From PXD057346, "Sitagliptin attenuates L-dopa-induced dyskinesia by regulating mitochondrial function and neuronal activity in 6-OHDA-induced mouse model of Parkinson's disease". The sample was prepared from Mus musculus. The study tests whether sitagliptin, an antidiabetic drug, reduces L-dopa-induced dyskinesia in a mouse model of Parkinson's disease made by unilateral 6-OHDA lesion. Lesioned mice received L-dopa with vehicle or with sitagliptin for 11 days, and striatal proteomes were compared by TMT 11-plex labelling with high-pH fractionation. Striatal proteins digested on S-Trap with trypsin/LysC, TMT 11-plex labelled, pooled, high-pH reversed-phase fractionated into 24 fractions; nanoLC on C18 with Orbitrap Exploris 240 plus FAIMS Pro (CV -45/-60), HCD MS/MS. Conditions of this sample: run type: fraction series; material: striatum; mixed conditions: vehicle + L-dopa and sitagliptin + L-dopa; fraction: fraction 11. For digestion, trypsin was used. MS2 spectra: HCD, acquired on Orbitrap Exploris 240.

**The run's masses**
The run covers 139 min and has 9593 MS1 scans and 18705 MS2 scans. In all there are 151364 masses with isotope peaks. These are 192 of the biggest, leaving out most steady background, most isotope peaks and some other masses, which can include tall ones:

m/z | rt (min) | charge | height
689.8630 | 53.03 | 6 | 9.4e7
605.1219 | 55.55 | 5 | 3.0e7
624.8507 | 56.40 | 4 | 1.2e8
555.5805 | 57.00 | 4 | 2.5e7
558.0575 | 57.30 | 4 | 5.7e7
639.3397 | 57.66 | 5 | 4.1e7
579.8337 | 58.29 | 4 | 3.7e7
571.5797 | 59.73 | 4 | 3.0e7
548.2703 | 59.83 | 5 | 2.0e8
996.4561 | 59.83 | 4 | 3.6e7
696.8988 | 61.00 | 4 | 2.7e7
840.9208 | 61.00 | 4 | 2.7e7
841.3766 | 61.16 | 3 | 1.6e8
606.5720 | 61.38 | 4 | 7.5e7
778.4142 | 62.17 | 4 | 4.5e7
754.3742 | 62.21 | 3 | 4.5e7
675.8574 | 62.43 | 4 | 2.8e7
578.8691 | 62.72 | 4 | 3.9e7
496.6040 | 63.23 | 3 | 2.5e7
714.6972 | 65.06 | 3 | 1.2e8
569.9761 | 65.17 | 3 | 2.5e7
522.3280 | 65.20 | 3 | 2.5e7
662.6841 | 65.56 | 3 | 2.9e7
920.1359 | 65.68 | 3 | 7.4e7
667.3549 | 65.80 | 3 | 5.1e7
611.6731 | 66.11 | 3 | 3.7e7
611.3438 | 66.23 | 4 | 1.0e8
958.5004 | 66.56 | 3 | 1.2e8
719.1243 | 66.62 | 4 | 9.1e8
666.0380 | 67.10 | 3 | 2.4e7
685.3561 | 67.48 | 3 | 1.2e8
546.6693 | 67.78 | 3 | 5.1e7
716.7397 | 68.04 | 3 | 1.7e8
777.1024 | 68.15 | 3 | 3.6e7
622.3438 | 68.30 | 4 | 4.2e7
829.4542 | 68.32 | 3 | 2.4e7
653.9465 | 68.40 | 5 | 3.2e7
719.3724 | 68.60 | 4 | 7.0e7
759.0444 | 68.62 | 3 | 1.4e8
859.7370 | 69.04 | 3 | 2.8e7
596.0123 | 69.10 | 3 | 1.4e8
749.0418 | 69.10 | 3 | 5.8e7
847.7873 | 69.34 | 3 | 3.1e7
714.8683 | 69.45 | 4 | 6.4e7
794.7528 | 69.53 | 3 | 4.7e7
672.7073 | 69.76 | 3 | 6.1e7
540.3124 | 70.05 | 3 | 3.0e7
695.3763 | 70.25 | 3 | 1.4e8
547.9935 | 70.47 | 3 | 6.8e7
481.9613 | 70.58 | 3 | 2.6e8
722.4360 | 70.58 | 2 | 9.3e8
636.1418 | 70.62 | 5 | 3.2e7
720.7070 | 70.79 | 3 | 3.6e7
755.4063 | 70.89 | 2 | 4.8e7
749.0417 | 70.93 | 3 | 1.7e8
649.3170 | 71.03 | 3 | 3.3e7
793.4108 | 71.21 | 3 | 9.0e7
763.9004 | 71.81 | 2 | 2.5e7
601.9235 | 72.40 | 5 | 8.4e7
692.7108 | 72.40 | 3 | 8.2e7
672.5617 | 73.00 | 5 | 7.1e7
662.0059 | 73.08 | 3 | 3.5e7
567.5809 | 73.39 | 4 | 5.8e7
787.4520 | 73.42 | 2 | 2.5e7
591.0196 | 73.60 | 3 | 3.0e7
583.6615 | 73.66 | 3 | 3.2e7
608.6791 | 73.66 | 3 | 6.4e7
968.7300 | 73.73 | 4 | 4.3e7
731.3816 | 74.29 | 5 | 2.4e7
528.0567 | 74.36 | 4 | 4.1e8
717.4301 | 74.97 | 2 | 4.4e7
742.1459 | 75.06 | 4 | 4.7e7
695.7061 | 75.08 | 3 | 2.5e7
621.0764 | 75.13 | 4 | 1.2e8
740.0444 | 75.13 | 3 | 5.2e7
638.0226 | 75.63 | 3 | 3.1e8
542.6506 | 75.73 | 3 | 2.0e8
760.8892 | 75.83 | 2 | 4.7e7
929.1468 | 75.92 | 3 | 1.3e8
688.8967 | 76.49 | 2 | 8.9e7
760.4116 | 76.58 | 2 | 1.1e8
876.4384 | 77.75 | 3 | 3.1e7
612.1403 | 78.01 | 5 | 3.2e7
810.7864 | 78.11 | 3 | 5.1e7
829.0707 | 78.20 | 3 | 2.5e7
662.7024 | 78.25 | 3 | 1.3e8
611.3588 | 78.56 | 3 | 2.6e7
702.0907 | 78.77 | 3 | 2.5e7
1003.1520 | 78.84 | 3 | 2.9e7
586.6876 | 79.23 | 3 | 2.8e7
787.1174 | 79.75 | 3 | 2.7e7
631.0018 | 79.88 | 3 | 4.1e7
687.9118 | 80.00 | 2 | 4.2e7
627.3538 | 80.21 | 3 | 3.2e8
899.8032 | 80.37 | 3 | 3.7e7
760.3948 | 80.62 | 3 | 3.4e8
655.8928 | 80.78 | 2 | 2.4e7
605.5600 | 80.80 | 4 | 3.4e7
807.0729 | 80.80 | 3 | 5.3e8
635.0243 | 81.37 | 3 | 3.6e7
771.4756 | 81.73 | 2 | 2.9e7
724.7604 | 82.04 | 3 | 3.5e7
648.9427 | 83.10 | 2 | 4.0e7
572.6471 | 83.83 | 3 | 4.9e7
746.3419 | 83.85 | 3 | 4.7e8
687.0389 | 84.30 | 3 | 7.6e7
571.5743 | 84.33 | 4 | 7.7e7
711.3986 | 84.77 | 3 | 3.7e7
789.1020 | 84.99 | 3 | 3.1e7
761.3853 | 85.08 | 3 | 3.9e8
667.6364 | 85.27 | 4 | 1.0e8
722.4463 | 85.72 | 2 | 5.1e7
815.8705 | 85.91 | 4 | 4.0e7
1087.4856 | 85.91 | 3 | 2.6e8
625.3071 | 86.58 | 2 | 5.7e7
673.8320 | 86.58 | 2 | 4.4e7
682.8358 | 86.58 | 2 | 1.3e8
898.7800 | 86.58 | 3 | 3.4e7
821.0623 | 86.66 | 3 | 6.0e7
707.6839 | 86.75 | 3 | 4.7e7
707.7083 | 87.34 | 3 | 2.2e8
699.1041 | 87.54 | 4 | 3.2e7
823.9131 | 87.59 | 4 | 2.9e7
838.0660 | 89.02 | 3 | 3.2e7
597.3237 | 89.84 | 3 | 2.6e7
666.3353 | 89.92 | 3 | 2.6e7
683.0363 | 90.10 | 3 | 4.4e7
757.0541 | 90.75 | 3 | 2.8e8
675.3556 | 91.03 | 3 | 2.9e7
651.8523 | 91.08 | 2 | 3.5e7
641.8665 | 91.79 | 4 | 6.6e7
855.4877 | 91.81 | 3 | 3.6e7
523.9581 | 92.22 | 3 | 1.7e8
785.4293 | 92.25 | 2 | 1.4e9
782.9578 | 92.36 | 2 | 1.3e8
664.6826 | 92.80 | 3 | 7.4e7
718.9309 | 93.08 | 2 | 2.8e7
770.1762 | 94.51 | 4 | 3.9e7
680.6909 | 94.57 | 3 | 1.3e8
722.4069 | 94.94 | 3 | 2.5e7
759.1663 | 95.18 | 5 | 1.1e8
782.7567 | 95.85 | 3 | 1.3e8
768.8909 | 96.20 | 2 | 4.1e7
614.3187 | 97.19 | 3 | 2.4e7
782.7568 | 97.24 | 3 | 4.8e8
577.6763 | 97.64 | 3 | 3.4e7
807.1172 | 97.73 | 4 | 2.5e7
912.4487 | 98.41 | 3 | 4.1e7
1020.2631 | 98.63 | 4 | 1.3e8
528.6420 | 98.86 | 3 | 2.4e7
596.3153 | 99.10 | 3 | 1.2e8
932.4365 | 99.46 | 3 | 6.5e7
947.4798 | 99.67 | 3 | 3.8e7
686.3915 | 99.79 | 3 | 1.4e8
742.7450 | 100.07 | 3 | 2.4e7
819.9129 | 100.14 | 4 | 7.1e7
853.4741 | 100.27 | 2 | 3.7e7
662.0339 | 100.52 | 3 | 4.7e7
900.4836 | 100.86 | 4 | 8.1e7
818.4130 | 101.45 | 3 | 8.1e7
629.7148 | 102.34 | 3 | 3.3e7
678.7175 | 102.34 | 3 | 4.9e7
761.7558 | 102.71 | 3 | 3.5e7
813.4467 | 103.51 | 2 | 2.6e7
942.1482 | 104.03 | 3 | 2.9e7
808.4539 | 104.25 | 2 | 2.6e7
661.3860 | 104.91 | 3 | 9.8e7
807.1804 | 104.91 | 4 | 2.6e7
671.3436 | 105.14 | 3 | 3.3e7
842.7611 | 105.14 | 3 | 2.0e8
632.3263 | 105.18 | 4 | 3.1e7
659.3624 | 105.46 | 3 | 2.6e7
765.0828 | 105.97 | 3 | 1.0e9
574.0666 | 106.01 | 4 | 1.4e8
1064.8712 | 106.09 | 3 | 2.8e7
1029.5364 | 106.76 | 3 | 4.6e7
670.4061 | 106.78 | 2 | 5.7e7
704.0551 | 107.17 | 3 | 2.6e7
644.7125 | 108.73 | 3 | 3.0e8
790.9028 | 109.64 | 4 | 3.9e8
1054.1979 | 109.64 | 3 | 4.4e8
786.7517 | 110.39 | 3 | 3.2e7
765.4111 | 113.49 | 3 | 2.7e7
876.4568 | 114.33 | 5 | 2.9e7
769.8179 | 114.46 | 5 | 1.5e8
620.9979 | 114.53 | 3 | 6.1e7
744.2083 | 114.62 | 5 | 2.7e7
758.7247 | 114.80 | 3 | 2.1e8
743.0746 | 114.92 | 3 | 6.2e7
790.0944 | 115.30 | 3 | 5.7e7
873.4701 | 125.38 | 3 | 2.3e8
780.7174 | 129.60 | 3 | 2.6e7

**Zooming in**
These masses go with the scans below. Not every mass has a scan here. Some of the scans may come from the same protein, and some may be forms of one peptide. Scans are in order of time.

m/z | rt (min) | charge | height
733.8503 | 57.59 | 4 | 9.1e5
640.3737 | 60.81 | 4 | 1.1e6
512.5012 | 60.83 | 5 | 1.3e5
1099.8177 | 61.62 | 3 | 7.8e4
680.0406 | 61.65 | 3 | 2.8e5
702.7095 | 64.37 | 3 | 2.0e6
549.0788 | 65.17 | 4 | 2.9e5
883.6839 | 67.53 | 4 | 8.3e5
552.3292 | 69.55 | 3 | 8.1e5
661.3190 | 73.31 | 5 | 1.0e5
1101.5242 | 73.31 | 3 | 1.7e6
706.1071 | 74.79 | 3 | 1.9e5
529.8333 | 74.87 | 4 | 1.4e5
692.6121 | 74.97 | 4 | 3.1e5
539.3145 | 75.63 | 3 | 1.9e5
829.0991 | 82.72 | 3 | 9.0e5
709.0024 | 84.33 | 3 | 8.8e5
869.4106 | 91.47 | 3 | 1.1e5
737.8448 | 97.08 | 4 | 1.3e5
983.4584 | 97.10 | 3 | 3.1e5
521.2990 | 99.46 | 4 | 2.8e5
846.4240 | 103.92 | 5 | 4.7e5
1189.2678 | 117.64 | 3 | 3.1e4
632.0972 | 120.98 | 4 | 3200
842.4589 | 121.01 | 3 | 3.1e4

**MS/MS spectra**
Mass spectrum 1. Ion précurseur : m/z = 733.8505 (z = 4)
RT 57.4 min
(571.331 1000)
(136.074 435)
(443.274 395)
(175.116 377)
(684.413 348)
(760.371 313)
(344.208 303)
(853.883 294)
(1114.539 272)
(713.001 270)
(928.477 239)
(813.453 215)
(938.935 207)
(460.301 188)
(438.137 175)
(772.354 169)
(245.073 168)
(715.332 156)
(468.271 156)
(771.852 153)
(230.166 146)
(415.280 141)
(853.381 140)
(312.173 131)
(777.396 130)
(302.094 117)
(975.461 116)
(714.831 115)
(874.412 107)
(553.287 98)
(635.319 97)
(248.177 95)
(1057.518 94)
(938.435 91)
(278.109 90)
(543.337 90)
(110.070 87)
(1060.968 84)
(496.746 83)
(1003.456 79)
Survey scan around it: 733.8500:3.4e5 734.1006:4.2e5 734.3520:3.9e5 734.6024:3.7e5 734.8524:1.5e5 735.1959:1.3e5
Peak labels: y1 175.116 | y2 312.173 | y3 468.271 | y6 777.396 | y8(2+) 496.746 | y9(2+) 553.287 | y11(2+) 714.831 | y12(2+) 771.852 | y13(2+) 853.381 | y15(2+) 938.435 | b1 344.208 | b2 443.274 | b3 571.331 | b4 684.413 | b5 813.453 | b6 928.477 | b7 1057.518 | b8 1114.539 | y6-NH3 760.371 | y7-NH3 874.412 | y8-NH3 975.461 | a2 415.280 | a3 543.337 | int ED 245.073 | int YN 278.109 | int DEG 302.094 | int YNC(+57.02) 438.137 | imm. H 110.070 | imm. Y 136.074 | tag ion 230.166 | y11(2+) isotope 715.332 | y12(2+) isotope 772.354
What it could be:
1. (+229.16)-NVQLEDEGIYNC(+57.02)YITNPPDRHR (0.99)
Source protein: Sodium channel regulatory subunit beta-2 (Scn2b, Q56A07)

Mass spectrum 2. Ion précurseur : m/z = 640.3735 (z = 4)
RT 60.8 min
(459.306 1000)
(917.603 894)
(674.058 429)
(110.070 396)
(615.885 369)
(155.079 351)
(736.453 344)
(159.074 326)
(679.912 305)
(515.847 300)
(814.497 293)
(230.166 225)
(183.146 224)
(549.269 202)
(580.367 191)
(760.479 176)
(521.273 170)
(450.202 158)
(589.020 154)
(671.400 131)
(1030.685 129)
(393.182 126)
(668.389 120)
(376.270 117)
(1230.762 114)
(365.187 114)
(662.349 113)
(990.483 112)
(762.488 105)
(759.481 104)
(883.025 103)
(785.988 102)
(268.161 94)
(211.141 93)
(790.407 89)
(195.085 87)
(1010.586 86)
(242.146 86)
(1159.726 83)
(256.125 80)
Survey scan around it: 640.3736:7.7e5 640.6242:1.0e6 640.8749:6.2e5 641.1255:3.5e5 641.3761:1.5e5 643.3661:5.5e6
Peak labels: y1 376.270 | y4 917.603 | y4(2+) 459.306 | y5 1030.685 | y5(2+) 515.847 | y6 1159.726 | y6(2+) 580.367 | y7 1230.762 | y7(2+) 615.885 | y8(2+) 679.912 | y9(2+) 736.453 | y10(2+) 785.988 | y11(2+) 814.497 | y12(2+) 883.025 | y12(3+) 589.020 | y15(2+) 1010.586 | y15(3+) 674.058 | b2 159.074 | y8-NH3(2+) 671.400 | int GP 155.079 | int PL-CO 183.146 | int HG 195.085 | int PL 211.141 | int LQ 242.146 | int PGT 256.125 | int LGP 268.161 | int PGTH 393.182 | int PGTHG 450.202 | int PGTHGV 549.269 | imm. H 110.070 | tag ion 230.166
What it could be:
1. TGLGPLPGTHGVLQAEIPSK(+229.16)K(+229.16) (0.99)
Source protein: Phosphatidylinositol 4,5-bisphosphate 5-phosphatase A (Inpp5j, P59644)

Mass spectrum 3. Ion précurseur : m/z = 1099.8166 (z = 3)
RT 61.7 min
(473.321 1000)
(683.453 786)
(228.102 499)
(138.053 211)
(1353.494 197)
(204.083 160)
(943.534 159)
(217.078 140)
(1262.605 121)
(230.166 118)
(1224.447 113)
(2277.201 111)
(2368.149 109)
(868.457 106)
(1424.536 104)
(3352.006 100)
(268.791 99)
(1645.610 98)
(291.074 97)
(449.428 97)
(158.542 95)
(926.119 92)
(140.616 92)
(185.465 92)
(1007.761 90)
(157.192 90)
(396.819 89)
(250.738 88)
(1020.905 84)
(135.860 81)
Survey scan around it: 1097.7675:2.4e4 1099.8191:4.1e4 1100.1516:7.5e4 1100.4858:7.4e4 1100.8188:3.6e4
Peak labels: y2 473.321 | y4 683.453 | y6 943.534 | b10 1224.447 | b11 1353.494 | b12 1424.536 | int SE 217.078 | tag ion 230.166
What it could be:
1. TREEEEDSTM(+15.99)EAGDQVSEDTVEMPLPK(+229.16) (0.90)
Source protein: Nucleoprotein TPR (Tpr, F6ZDS4)

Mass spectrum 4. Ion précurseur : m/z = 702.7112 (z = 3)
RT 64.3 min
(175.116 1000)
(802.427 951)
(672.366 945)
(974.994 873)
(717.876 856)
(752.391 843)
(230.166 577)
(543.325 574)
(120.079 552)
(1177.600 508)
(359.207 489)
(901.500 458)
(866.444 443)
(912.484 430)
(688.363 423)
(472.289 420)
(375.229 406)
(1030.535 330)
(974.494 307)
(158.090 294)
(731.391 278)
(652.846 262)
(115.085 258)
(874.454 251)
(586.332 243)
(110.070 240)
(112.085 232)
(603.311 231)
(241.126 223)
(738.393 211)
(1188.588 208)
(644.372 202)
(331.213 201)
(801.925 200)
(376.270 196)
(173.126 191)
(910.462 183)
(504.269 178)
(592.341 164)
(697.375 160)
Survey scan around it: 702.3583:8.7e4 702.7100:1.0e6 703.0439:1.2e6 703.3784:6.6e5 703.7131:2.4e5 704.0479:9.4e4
Peak labels: y1 175.116 | y3 375.229 | y4 504.269 | y6 731.391 | y7 802.427 | y8 901.500 | y9 1030.535 | y10 1177.600 | y12(2+) 717.876 | y15(2+) 874.454 | b1 359.207 | b2 472.289 | b3 543.325 | b4 672.366 | b8(2+) 603.311 | b9(2+) 652.846 | b10(2+) 688.363 | b11(2+) 752.391 | b12(2+) 801.925 | b13(2+) 866.444 | y1-NH3 158.090 | b6-NH3 912.484 | b8-NH3 1188.588 | a1 331.213 | a4 644.372 | imm. R-NH3 112.085 | imm. F 120.079 | tag ion 230.166
What it could be:
1. (+229.16)-EIAETRFEVAQVESLR (0.99)
Source protein: Nucleoprotein TPR (Tpr, F6ZDS4)

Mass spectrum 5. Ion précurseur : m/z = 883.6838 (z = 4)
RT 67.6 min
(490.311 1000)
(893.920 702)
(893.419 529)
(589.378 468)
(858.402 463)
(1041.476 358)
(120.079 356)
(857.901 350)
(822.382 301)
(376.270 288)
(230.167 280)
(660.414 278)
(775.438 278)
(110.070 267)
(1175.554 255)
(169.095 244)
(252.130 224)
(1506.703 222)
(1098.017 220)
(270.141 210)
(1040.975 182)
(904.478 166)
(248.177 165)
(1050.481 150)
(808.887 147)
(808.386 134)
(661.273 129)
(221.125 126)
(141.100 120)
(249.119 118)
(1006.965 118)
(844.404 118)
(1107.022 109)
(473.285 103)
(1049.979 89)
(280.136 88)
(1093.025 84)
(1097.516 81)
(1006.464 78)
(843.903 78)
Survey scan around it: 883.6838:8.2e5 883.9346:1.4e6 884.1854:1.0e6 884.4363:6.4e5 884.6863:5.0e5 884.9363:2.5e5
Peak labels: y1 376.270 | y2 490.311 | y3 589.378 | y4 660.414 | y5 775.438 | y6 904.478 | b9 1175.554 | b12 1506.703 | b13(2+) 822.382 | b14(2+) 857.901 | b15(2+) 893.419 | b17(2+) 1006.464 | b18(2+) 1049.979 | y2-NH3 473.285 | b18-H2O(2+) 1040.975 | b18-NH3(2+) 1041.476 | b19-H2O(2+) 1097.516 | b19-NH3(2+) 1098.017 | int AP-CO 141.100 | int AP 169.095 | int TF-CO 221.125 | int TF 249.119 | int PAT-H2O 252.130 | int PAT 270.141 | int AHA 280.136 | int PATFED 661.273 | imm. H 110.070 | imm. F 120.079 | tag ion 230.167 | b14(2+) isotope 858.402 | b15(2+) isotope 893.920 | b17(2+) isotope 1006.965 | b18(2+) isotope 1050.481
What it could be:
1. (+229.16)-TASIDSNQEPYAHAAPESIPATFEDAVNK(+229.16) (0.90)
Source protein: NAD-dependent malic enzyme, mitochondrial (Me2, Q99KE1)

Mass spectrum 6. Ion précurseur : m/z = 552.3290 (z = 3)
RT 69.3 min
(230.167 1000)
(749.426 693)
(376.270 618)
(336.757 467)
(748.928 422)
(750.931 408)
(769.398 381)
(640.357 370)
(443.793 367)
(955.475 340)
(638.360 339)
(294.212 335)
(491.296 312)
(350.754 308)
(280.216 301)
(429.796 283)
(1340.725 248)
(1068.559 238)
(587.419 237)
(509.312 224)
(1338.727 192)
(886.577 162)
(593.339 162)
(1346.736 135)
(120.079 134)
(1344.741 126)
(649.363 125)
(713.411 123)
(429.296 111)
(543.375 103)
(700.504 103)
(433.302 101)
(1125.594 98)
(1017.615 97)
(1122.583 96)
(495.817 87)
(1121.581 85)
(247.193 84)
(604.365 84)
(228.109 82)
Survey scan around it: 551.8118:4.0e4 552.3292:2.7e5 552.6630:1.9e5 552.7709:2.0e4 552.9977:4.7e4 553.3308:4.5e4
Peak labels: y1 376.270 | y2 491.296 | y3 638.360 | y4 769.398 | y5 955.475 | y6 1068.559 | b1 587.419 | b1(2+) 294.212 | b2 700.504 | b2(2+) 350.754 | b3 886.577 | b3(2+) 443.793 | b4 1017.615 | b4(2+) 509.312 | b6(2+) 640.357 | imm. F 120.079 | tag ion 230.167
What it could be:
1. (+229.16)-K(+229.16)IWMFDK(+229.16) (0.99)
Source protein: NAD-dependent malic enzyme, mitochondrial (Me2, Q99KE1)

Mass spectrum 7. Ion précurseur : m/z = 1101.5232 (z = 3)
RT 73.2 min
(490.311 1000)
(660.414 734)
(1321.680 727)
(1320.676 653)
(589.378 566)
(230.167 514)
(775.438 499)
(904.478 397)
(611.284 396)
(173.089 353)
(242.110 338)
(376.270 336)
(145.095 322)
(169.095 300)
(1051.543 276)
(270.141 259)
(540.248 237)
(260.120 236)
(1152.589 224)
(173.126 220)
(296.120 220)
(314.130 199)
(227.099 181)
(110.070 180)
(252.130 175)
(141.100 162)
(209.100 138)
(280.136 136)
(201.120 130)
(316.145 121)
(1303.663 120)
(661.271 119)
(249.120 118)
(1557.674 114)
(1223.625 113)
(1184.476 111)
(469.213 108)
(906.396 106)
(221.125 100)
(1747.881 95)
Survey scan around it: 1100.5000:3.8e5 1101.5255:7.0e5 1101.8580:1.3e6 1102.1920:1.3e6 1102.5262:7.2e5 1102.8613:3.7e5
Relative to scan 5, the neutral mass is about 229.16 Da lighter. Recurring here: that scan's y1, y2, y3, y4, y5 and y6.
Peak labels: y1 376.270 | y2 490.311 | y3 589.378 | y4 660.414 | y5 775.438 | y6 904.478 | y7 1051.543 | y8 1152.589 | y9 1223.625 | y10 1320.676 | b2 173.089 | b3 260.120 | y10-NH3 1303.663 | b3-H2O 242.110 | a2 145.095 | int AP-CO 141.100 | int AP 169.095 | int SI-CO 173.126 | int SI 201.120 | int AH 209.100 | int TF-CO 221.125 | int EP 227.099 | int TF 249.120 | int PAT-H2O 252.130 | int PAT 270.141 | int AHA 280.136 | int PES-H2O 296.120 | int PES 314.130 | int SID 316.145 | int PYAH 469.213 | int PYAHA 540.248 | int PYAHAA 611.284 | int PATFED 661.271 | imm. H 110.070 | tag ion 230.167 | y10 isotope 1321.680
What it could be:
1. TASIDSNQEPYAHAAPESIPATFEDAVNK(+229.16) (0.90)
Source protein: NAD-dependent malic enzyme, mitochondrial (Me2, Q99KE1)

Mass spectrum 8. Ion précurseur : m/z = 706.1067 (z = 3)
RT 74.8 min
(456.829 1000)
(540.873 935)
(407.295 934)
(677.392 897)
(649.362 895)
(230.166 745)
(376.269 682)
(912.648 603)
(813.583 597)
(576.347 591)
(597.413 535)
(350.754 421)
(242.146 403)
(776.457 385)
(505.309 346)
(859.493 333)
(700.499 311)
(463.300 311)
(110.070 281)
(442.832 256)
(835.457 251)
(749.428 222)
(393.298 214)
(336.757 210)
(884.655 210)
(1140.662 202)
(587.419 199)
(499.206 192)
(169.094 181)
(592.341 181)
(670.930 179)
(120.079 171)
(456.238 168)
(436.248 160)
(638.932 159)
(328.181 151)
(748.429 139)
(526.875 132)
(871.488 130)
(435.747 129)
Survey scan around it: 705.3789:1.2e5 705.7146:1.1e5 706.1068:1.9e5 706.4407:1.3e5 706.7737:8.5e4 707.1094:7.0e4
Peak labels: y1 376.269 | y2 505.309 | y3 576.347 | y4 677.392 | y5 776.457 | b1 587.419 | b2 700.499 | b2(2+) 350.754 | b3 813.583 | b3(2+) 407.295 | b4 912.648 | b4(2+) 456.829 | b6(2+) 540.873 | b7(2+) 597.413 | b8(2+) 670.930 | y6-CH4SO 859.493 | y9-CH4SO 1140.662 | a4 884.655 | int PA 169.094 | tag ion 230.166
What it could be:
1. (+229.16)-K(+229.16)ILVPALM(+15.99)VTAEK(+229.16) (0.99)
Source protein: Bifunctional epoxide hydrolase 2 (Ephx2, P34914)

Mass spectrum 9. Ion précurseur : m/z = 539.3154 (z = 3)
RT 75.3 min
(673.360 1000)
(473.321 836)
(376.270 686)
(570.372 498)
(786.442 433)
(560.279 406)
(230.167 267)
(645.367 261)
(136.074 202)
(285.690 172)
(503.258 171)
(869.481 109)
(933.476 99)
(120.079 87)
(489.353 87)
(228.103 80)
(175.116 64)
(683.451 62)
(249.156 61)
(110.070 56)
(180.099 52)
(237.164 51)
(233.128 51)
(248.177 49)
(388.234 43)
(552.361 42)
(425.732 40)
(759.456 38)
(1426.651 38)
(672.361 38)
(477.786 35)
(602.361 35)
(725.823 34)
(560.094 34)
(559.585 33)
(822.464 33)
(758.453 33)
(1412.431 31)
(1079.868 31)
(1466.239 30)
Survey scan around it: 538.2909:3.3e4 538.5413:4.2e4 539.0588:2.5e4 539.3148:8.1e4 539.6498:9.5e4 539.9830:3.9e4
Peak labels: y1 376.270 | y2 473.321 | y2(2+) 237.164 | y3 570.372 | y3(2+) 285.690 | y4 683.451 | b2 388.234 | b3 503.258 | b4 560.279 | b5 673.360 | b6 786.442 | b7 933.476 | y3-H2O 552.361 | b7-CH4SO 869.481 | a5 645.367 | a6 758.453 | tag ion 230.167
What it could be:
1. (+229.16)-SAN(+0.98)GLLM(+15.99)LPPK(+229.16) (0.99)
Source protein: Gephyrin (Gphn, Q8BUV3)

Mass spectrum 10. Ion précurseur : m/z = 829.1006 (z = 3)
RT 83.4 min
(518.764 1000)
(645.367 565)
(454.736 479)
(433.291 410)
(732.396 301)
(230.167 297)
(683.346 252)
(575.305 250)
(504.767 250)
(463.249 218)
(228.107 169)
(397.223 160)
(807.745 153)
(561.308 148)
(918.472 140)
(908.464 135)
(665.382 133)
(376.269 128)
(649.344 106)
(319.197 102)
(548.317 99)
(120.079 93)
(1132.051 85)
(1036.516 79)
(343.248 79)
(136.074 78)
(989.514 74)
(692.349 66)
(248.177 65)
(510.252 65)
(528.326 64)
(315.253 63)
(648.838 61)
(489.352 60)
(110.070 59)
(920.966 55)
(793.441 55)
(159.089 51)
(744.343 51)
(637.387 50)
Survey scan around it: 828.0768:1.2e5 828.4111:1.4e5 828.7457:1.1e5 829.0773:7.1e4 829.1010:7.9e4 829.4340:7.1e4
Peak labels: y1 376.269 | y2 433.291 | y3 548.317 | y4 645.367 | y5 732.396 | y6 918.472 | y7 989.514 | b1 343.248 | b3 528.326 | b4 665.382 | b5 793.441 | b5(2+) 397.223 | b6 908.464 | b6(2+) 454.736 | b7 1036.516 | b7(2+) 518.764 | b8(2+) 575.305 | b9(2+) 648.838 | b10(2+) 692.349 | b14(2+) 920.966 | b7-NH3(2+) 510.252 | b10-H2O(2+) 683.346 | a1 315.253 | a4 637.387 | imm. H 110.070 | imm. F 120.079 | imm. W 159.089 | tag ion 230.167
What it could be:
1. (+229.16)-LQGHQDQIFSLAWSPDGK(+229.16) (0.99)
Source protein: Coronin-7 (Coro7, Q9D2V7)

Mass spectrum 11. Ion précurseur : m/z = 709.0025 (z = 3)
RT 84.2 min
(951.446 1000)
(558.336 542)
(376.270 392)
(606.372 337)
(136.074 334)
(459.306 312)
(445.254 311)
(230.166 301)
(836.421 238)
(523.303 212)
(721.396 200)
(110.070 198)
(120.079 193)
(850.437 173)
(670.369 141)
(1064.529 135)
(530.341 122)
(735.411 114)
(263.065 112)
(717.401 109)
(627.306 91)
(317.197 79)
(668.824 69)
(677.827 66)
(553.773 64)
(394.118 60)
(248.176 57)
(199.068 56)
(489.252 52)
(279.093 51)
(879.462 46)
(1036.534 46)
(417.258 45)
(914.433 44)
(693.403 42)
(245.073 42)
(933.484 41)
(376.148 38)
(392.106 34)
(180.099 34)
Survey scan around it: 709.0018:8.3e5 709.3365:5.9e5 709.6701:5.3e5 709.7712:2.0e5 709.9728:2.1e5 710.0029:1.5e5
Peak labels: y1 376.270 | y2 523.303 | y3 670.369 | y5 914.433 | b1 317.197 | b2 445.254 | b3 558.336 | b4 721.396 | b5 836.421 | b6 951.446 | b7 1064.529 | y2-CH4SO 459.306 | y3-CH4SO 606.372 | y4-CH4SO 735.411 | y5-CH4SO 850.437 | a2 417.258 | a3 530.341 | a4 693.403 | a7 1036.534 | int DE 245.073 | int M(+15.99)D 263.065 | int YD 279.093 | int DLM(+15.99) 376.148 | int M(+15.99)DE 392.106 | int YDD 394.118 | imm. F 120.079 | imm. Y 136.074 | tag ion 230.166
What it could be:
1. (+229.16)-SQLYDDLM(+15.99)DEFM(+15.99)K(+229.16) (0.99)
Source protein: NAD-dependent malic enzyme, mitochondrial (Me2, Q99KE1)

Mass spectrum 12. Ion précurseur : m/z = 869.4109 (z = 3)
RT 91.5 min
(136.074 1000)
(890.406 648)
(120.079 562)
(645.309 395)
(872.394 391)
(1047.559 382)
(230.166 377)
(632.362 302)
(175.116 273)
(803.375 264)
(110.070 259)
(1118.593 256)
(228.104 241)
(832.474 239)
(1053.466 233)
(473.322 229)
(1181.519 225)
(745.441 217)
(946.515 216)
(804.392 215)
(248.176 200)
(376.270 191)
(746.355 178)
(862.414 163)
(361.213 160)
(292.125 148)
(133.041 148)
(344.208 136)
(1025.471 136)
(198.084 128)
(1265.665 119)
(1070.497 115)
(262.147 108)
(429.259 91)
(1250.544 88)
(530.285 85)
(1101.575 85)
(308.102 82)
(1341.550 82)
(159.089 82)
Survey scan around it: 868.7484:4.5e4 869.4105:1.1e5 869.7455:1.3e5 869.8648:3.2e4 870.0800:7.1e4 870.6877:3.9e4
Peak labels: y1 175.116 | y2 262.147 | y3 361.213 | y6 632.362 | y7 745.441 | y8 832.474 | y9 946.515 | y10 1047.559 | y11 1118.593 | y12 1265.665 | b1 344.208 | b2 530.285 | b3 645.309 | b4 746.355 | b5 803.375 | b6 890.406 | b7 1053.466 | b8 1181.519 | b9 1341.550 | y11-NH3 1101.575 | b6-H2O 872.394 | a6 862.414 | a7 1025.471 | int YQ 292.125 | int C(+57.02)F 308.102 | imm. F 120.079 | imm. C(cam) 133.041 | imm. Y 136.074 | imm. W 159.089 | tag ion 230.166
What it could be:
1. (+229.16)-NWDTGSYQC(+57.02)FATNSLGTIVSR (0.99)
Source protein: Contactin-3 (Cntn3, Q07409)

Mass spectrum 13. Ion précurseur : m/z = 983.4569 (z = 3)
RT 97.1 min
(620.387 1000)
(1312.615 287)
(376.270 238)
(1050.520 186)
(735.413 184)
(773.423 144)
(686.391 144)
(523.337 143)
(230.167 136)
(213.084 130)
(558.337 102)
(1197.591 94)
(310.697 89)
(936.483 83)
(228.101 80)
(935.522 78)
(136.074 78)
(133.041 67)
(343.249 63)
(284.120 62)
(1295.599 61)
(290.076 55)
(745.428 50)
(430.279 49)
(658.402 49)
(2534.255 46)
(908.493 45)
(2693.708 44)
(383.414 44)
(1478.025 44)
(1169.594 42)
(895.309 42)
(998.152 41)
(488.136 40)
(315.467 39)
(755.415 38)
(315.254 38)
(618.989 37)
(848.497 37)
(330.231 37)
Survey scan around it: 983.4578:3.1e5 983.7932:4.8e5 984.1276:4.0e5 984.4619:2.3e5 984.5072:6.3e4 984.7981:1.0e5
Peak labels: y1 376.270 | y2 523.337 | y3 620.387 | y3(2+) 310.697 | y4 735.413 | y5 848.497 | y6 935.522 | b1 343.249 | b2 430.279 | b3 558.337 | b4 686.391 | b5 773.423 | b6 936.483 | b7 1050.520 | b8 1197.591 | b9 1312.615 | b5-H2O 755.415 | b9-NH3 1295.599 | a1 315.254 | a4 658.402 | a5 745.428 | a6 908.493 | a8 1169.594 | int DP 213.084 | int PDA 284.120 | int C(+57.02)E 290.076 | imm. C(cam) 133.041 | imm. Y 136.074 | tag ion 230.167
What it could be:
1. (+229.16)-LSQQSYNFDPDAC(+57.02)EESLDPFK(+229.16) (0.99)
Source protein: Transforming acidic coiled-coil-containing protein 2 (Tacc2, Q9JJG0)

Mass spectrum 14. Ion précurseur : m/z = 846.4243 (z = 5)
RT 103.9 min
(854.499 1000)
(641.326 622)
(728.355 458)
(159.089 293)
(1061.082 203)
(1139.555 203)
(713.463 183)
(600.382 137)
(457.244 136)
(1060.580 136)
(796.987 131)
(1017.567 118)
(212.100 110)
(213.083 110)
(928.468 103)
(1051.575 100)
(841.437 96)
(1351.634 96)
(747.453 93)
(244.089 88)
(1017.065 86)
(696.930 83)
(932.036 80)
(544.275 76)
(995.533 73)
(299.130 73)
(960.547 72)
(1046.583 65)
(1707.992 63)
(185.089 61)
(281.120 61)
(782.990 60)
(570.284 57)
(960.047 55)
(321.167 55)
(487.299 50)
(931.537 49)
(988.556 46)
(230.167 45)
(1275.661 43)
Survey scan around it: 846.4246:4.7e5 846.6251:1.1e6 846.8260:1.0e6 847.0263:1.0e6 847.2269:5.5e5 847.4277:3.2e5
Peak labels: y4 457.244 | y5 544.275 | y6 641.326 | y6(2+) 321.167 | y7 728.355 | y8 841.437 | y9 928.468 | y11 1139.555 | y11(2+) 570.284 | y13 1351.634 | b3 487.299 | b4 600.382 | b5 713.463 | b11(2+) 696.930 | b12(2+) 747.453 | b13(2+) 796.987 | b14 1707.992 | b14(2+) 854.499 | b16(2+) 931.537 | b17(2+) 960.047 | b18(2+) 988.556 | b19(2+) 1017.065 | b20(2+) 1060.580 | b20-H2O(2+) 1051.575 | int SP 185.089 | int PN 212.100 | int DP 213.083 | int DQ 244.089 | int PNS-H2O 281.120 | int PNS 299.130 | imm. W 159.089 | tag ion 230.167 | b16(2+) isotope 932.036 | b17(2+) isotope 960.547 | b19(2+) isotope 1017.567 | b20(2+) isotope 1061.082
What it could be:
1. (+229.16)-SLGLLPALRLETVDPGGGGSWGADQEAPDPNSLSPSPQGR (0.99)
Source protein: Phosphatidylinositol 4,5-bisphosphate 5-phosphatase A (Inpp5j, P59644)

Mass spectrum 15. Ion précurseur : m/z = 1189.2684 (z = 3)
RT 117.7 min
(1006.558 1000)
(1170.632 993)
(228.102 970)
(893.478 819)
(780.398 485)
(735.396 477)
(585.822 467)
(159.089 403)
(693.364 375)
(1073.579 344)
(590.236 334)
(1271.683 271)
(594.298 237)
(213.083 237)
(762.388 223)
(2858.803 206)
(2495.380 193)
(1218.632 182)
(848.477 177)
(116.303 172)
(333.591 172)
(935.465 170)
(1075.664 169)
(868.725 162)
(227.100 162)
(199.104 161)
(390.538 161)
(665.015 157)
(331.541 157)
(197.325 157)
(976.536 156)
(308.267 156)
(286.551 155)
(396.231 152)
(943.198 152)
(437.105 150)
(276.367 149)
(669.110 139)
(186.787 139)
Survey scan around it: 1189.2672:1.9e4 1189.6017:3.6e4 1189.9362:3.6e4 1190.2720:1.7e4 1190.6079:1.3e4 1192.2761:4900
Peak labels: y4 735.396 | y5 848.477 | y6 976.536 | y7 1073.579 | y8 1170.632 | y8(2+) 585.822 | y9 1271.683 | b3 594.298 | b4 693.364 | b5 780.398 | b6 893.478 | b7 1006.558 | b9 1218.632 | b5-H2O 762.388 | int TP 199.104 | int PD 213.083 | int PE 227.100 | int PDVYD 590.236 | imm. W 159.089
What it could be:
1. (+229.16)-SNYVSLLPDVYDWPESSLTPPQITEEK(+229.16) (0.90)
Source protein: NAD-dependent malic enzyme, mitochondrial (Me2, Q99KE1)

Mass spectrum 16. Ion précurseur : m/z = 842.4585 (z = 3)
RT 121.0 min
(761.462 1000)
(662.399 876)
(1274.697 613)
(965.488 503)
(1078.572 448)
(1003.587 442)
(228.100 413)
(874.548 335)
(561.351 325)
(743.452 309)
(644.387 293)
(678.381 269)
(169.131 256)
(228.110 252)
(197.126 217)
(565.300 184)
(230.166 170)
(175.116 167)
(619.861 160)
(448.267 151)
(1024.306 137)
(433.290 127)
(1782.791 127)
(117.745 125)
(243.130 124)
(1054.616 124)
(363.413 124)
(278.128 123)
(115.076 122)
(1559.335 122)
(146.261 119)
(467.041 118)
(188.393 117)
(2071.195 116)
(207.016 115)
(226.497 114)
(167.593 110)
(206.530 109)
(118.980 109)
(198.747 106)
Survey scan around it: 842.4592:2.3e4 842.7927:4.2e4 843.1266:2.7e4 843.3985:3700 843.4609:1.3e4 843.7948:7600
Peak labels: y1 175.116 | y4 565.300 | y5 678.381 | y8 965.488 | y9 1078.572 | y11 1274.697 | b2 448.267 | b3 561.351 | b4 662.399 | b5 761.462 | b6 874.548 | b7 1003.587 | b4-H2O 644.387 | b5-H2O 743.452 | int PV-CO 169.131 | int PV 197.126 | int LE 243.130 | tag ion 230.166
What it could be:
1. (+229.16)-AFITVLEM(+15.99)TPVLGTEIINYR (0.99)
Source protein: Gephyrin (Gphn, Q8BUV3)

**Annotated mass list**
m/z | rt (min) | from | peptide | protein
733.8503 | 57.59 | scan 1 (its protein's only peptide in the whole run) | (+229.16)-NVQLEDEGIYNC(+57.02)YITNPPDRHR | Scn2b (rests on one peptide)
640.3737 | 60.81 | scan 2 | TGLGPLPGTHGVLQAEIPSK(+229.16)K(+229.16) | Inpp5j
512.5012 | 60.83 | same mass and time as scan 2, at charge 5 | TGLGPLPGTHGVLQAEIPSK(+229.16)K(+229.16) | Inpp5j
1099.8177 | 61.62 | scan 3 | TREEEEDSTM(+15.99)EAGDQVSEDTVEMPLPK(+229.16) | Tpr
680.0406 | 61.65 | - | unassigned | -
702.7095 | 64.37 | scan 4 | (+229.16)-EIAETRFEVAQVESLR | Tpr
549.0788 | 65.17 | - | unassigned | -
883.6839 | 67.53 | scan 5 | (+229.16)-TASIDSNQEPYAHAAPESIPATFEDAVNK(+229.16) | Me2
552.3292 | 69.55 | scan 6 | (+229.16)-K(+229.16)IWMFDK(+229.16) | Me2
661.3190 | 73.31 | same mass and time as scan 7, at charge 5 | TASIDSNQEPYAHAAPESIPATFEDAVNK(+229.16) | Me2
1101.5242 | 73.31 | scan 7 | TASIDSNQEPYAHAAPESIPATFEDAVNK(+229.16) | Me2
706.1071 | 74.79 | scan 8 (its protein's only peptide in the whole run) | (+229.16)-K(+229.16)ILVPALM(+15.99)VTAEK(+229.16) | Ephx2 (rests on one peptide)
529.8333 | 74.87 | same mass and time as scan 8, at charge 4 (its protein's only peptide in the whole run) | (+229.16)-K(+229.16)ILVPALM(+15.99)VTAEK(+229.16) | Ephx2 (rests on one peptide)
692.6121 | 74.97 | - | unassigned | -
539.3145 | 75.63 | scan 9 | (+229.16)-SAN(+0.98)GLLM(+15.99)LPPK(+229.16) | Gphn
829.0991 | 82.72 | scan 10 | (+229.16)-LQGHQDQIFSLAWSPDGK(+229.16) | Coro7
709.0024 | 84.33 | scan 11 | (+229.16)-SQLYDDLM(+15.99)DEFM(+15.99)K(+229.16) | Me2
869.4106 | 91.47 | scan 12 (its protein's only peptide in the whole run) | (+229.16)-NWDTGSYQC(+57.02)FATNSLGTIVSR | Cntn3 (rests on one peptide)
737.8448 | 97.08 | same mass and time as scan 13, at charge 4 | (+229.16)-LSQQSYNFDPDAC(+57.02)EESLDPFK(+229.16) | Tacc2
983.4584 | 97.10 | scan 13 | (+229.16)-LSQQSYNFDPDAC(+57.02)EESLDPFK(+229.16) | Tacc2
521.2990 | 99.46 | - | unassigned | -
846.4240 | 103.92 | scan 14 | (+229.16)-SLGLLPALRLETVDPGGGGSWGADQEAPDPNSLSPSPQGR | Inpp5j
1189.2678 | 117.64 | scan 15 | (+229.16)-SNYVSLLPDVYDWPESSLTPPQITEEK(+229.16) | Me2
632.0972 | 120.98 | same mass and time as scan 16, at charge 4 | (+229.16)-AFITVLEM(+15.99)TPVLGTEIINYR | Gphn
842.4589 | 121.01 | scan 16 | (+229.16)-AFITVLEM(+15.99)TPVLGTEIINYR | Gphn

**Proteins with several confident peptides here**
- Scans 2 and 14: 2 peptides of Phosphatidylinositol 4,5-bisphosphate 5-phosphatase A (Inpp5j, P59644). These scans cover residues 16-36 and 954-993 of its 1003 residues.
- Scans 3 and 4: 2 peptides of Nucleoprotein TPR (Tpr, F6ZDS4). These scans cover residues 1282-1297 and 1901-1927 of its 2431 residues.
- Scans 5, 6, 7, 11 and 15: 4 peptides of NAD-dependent malic enzyme, mitochondrial (Me2, Q99KE1). These scans cover residues 228-240, 340-346, 355-383 and 560-586 of its 589 residues.
- Scans 9 and 16: 2 peptides of Gephyrin (Gphn, Q8BUV3). These scans cover residues 362-381 and 738-748 of its 769 residues.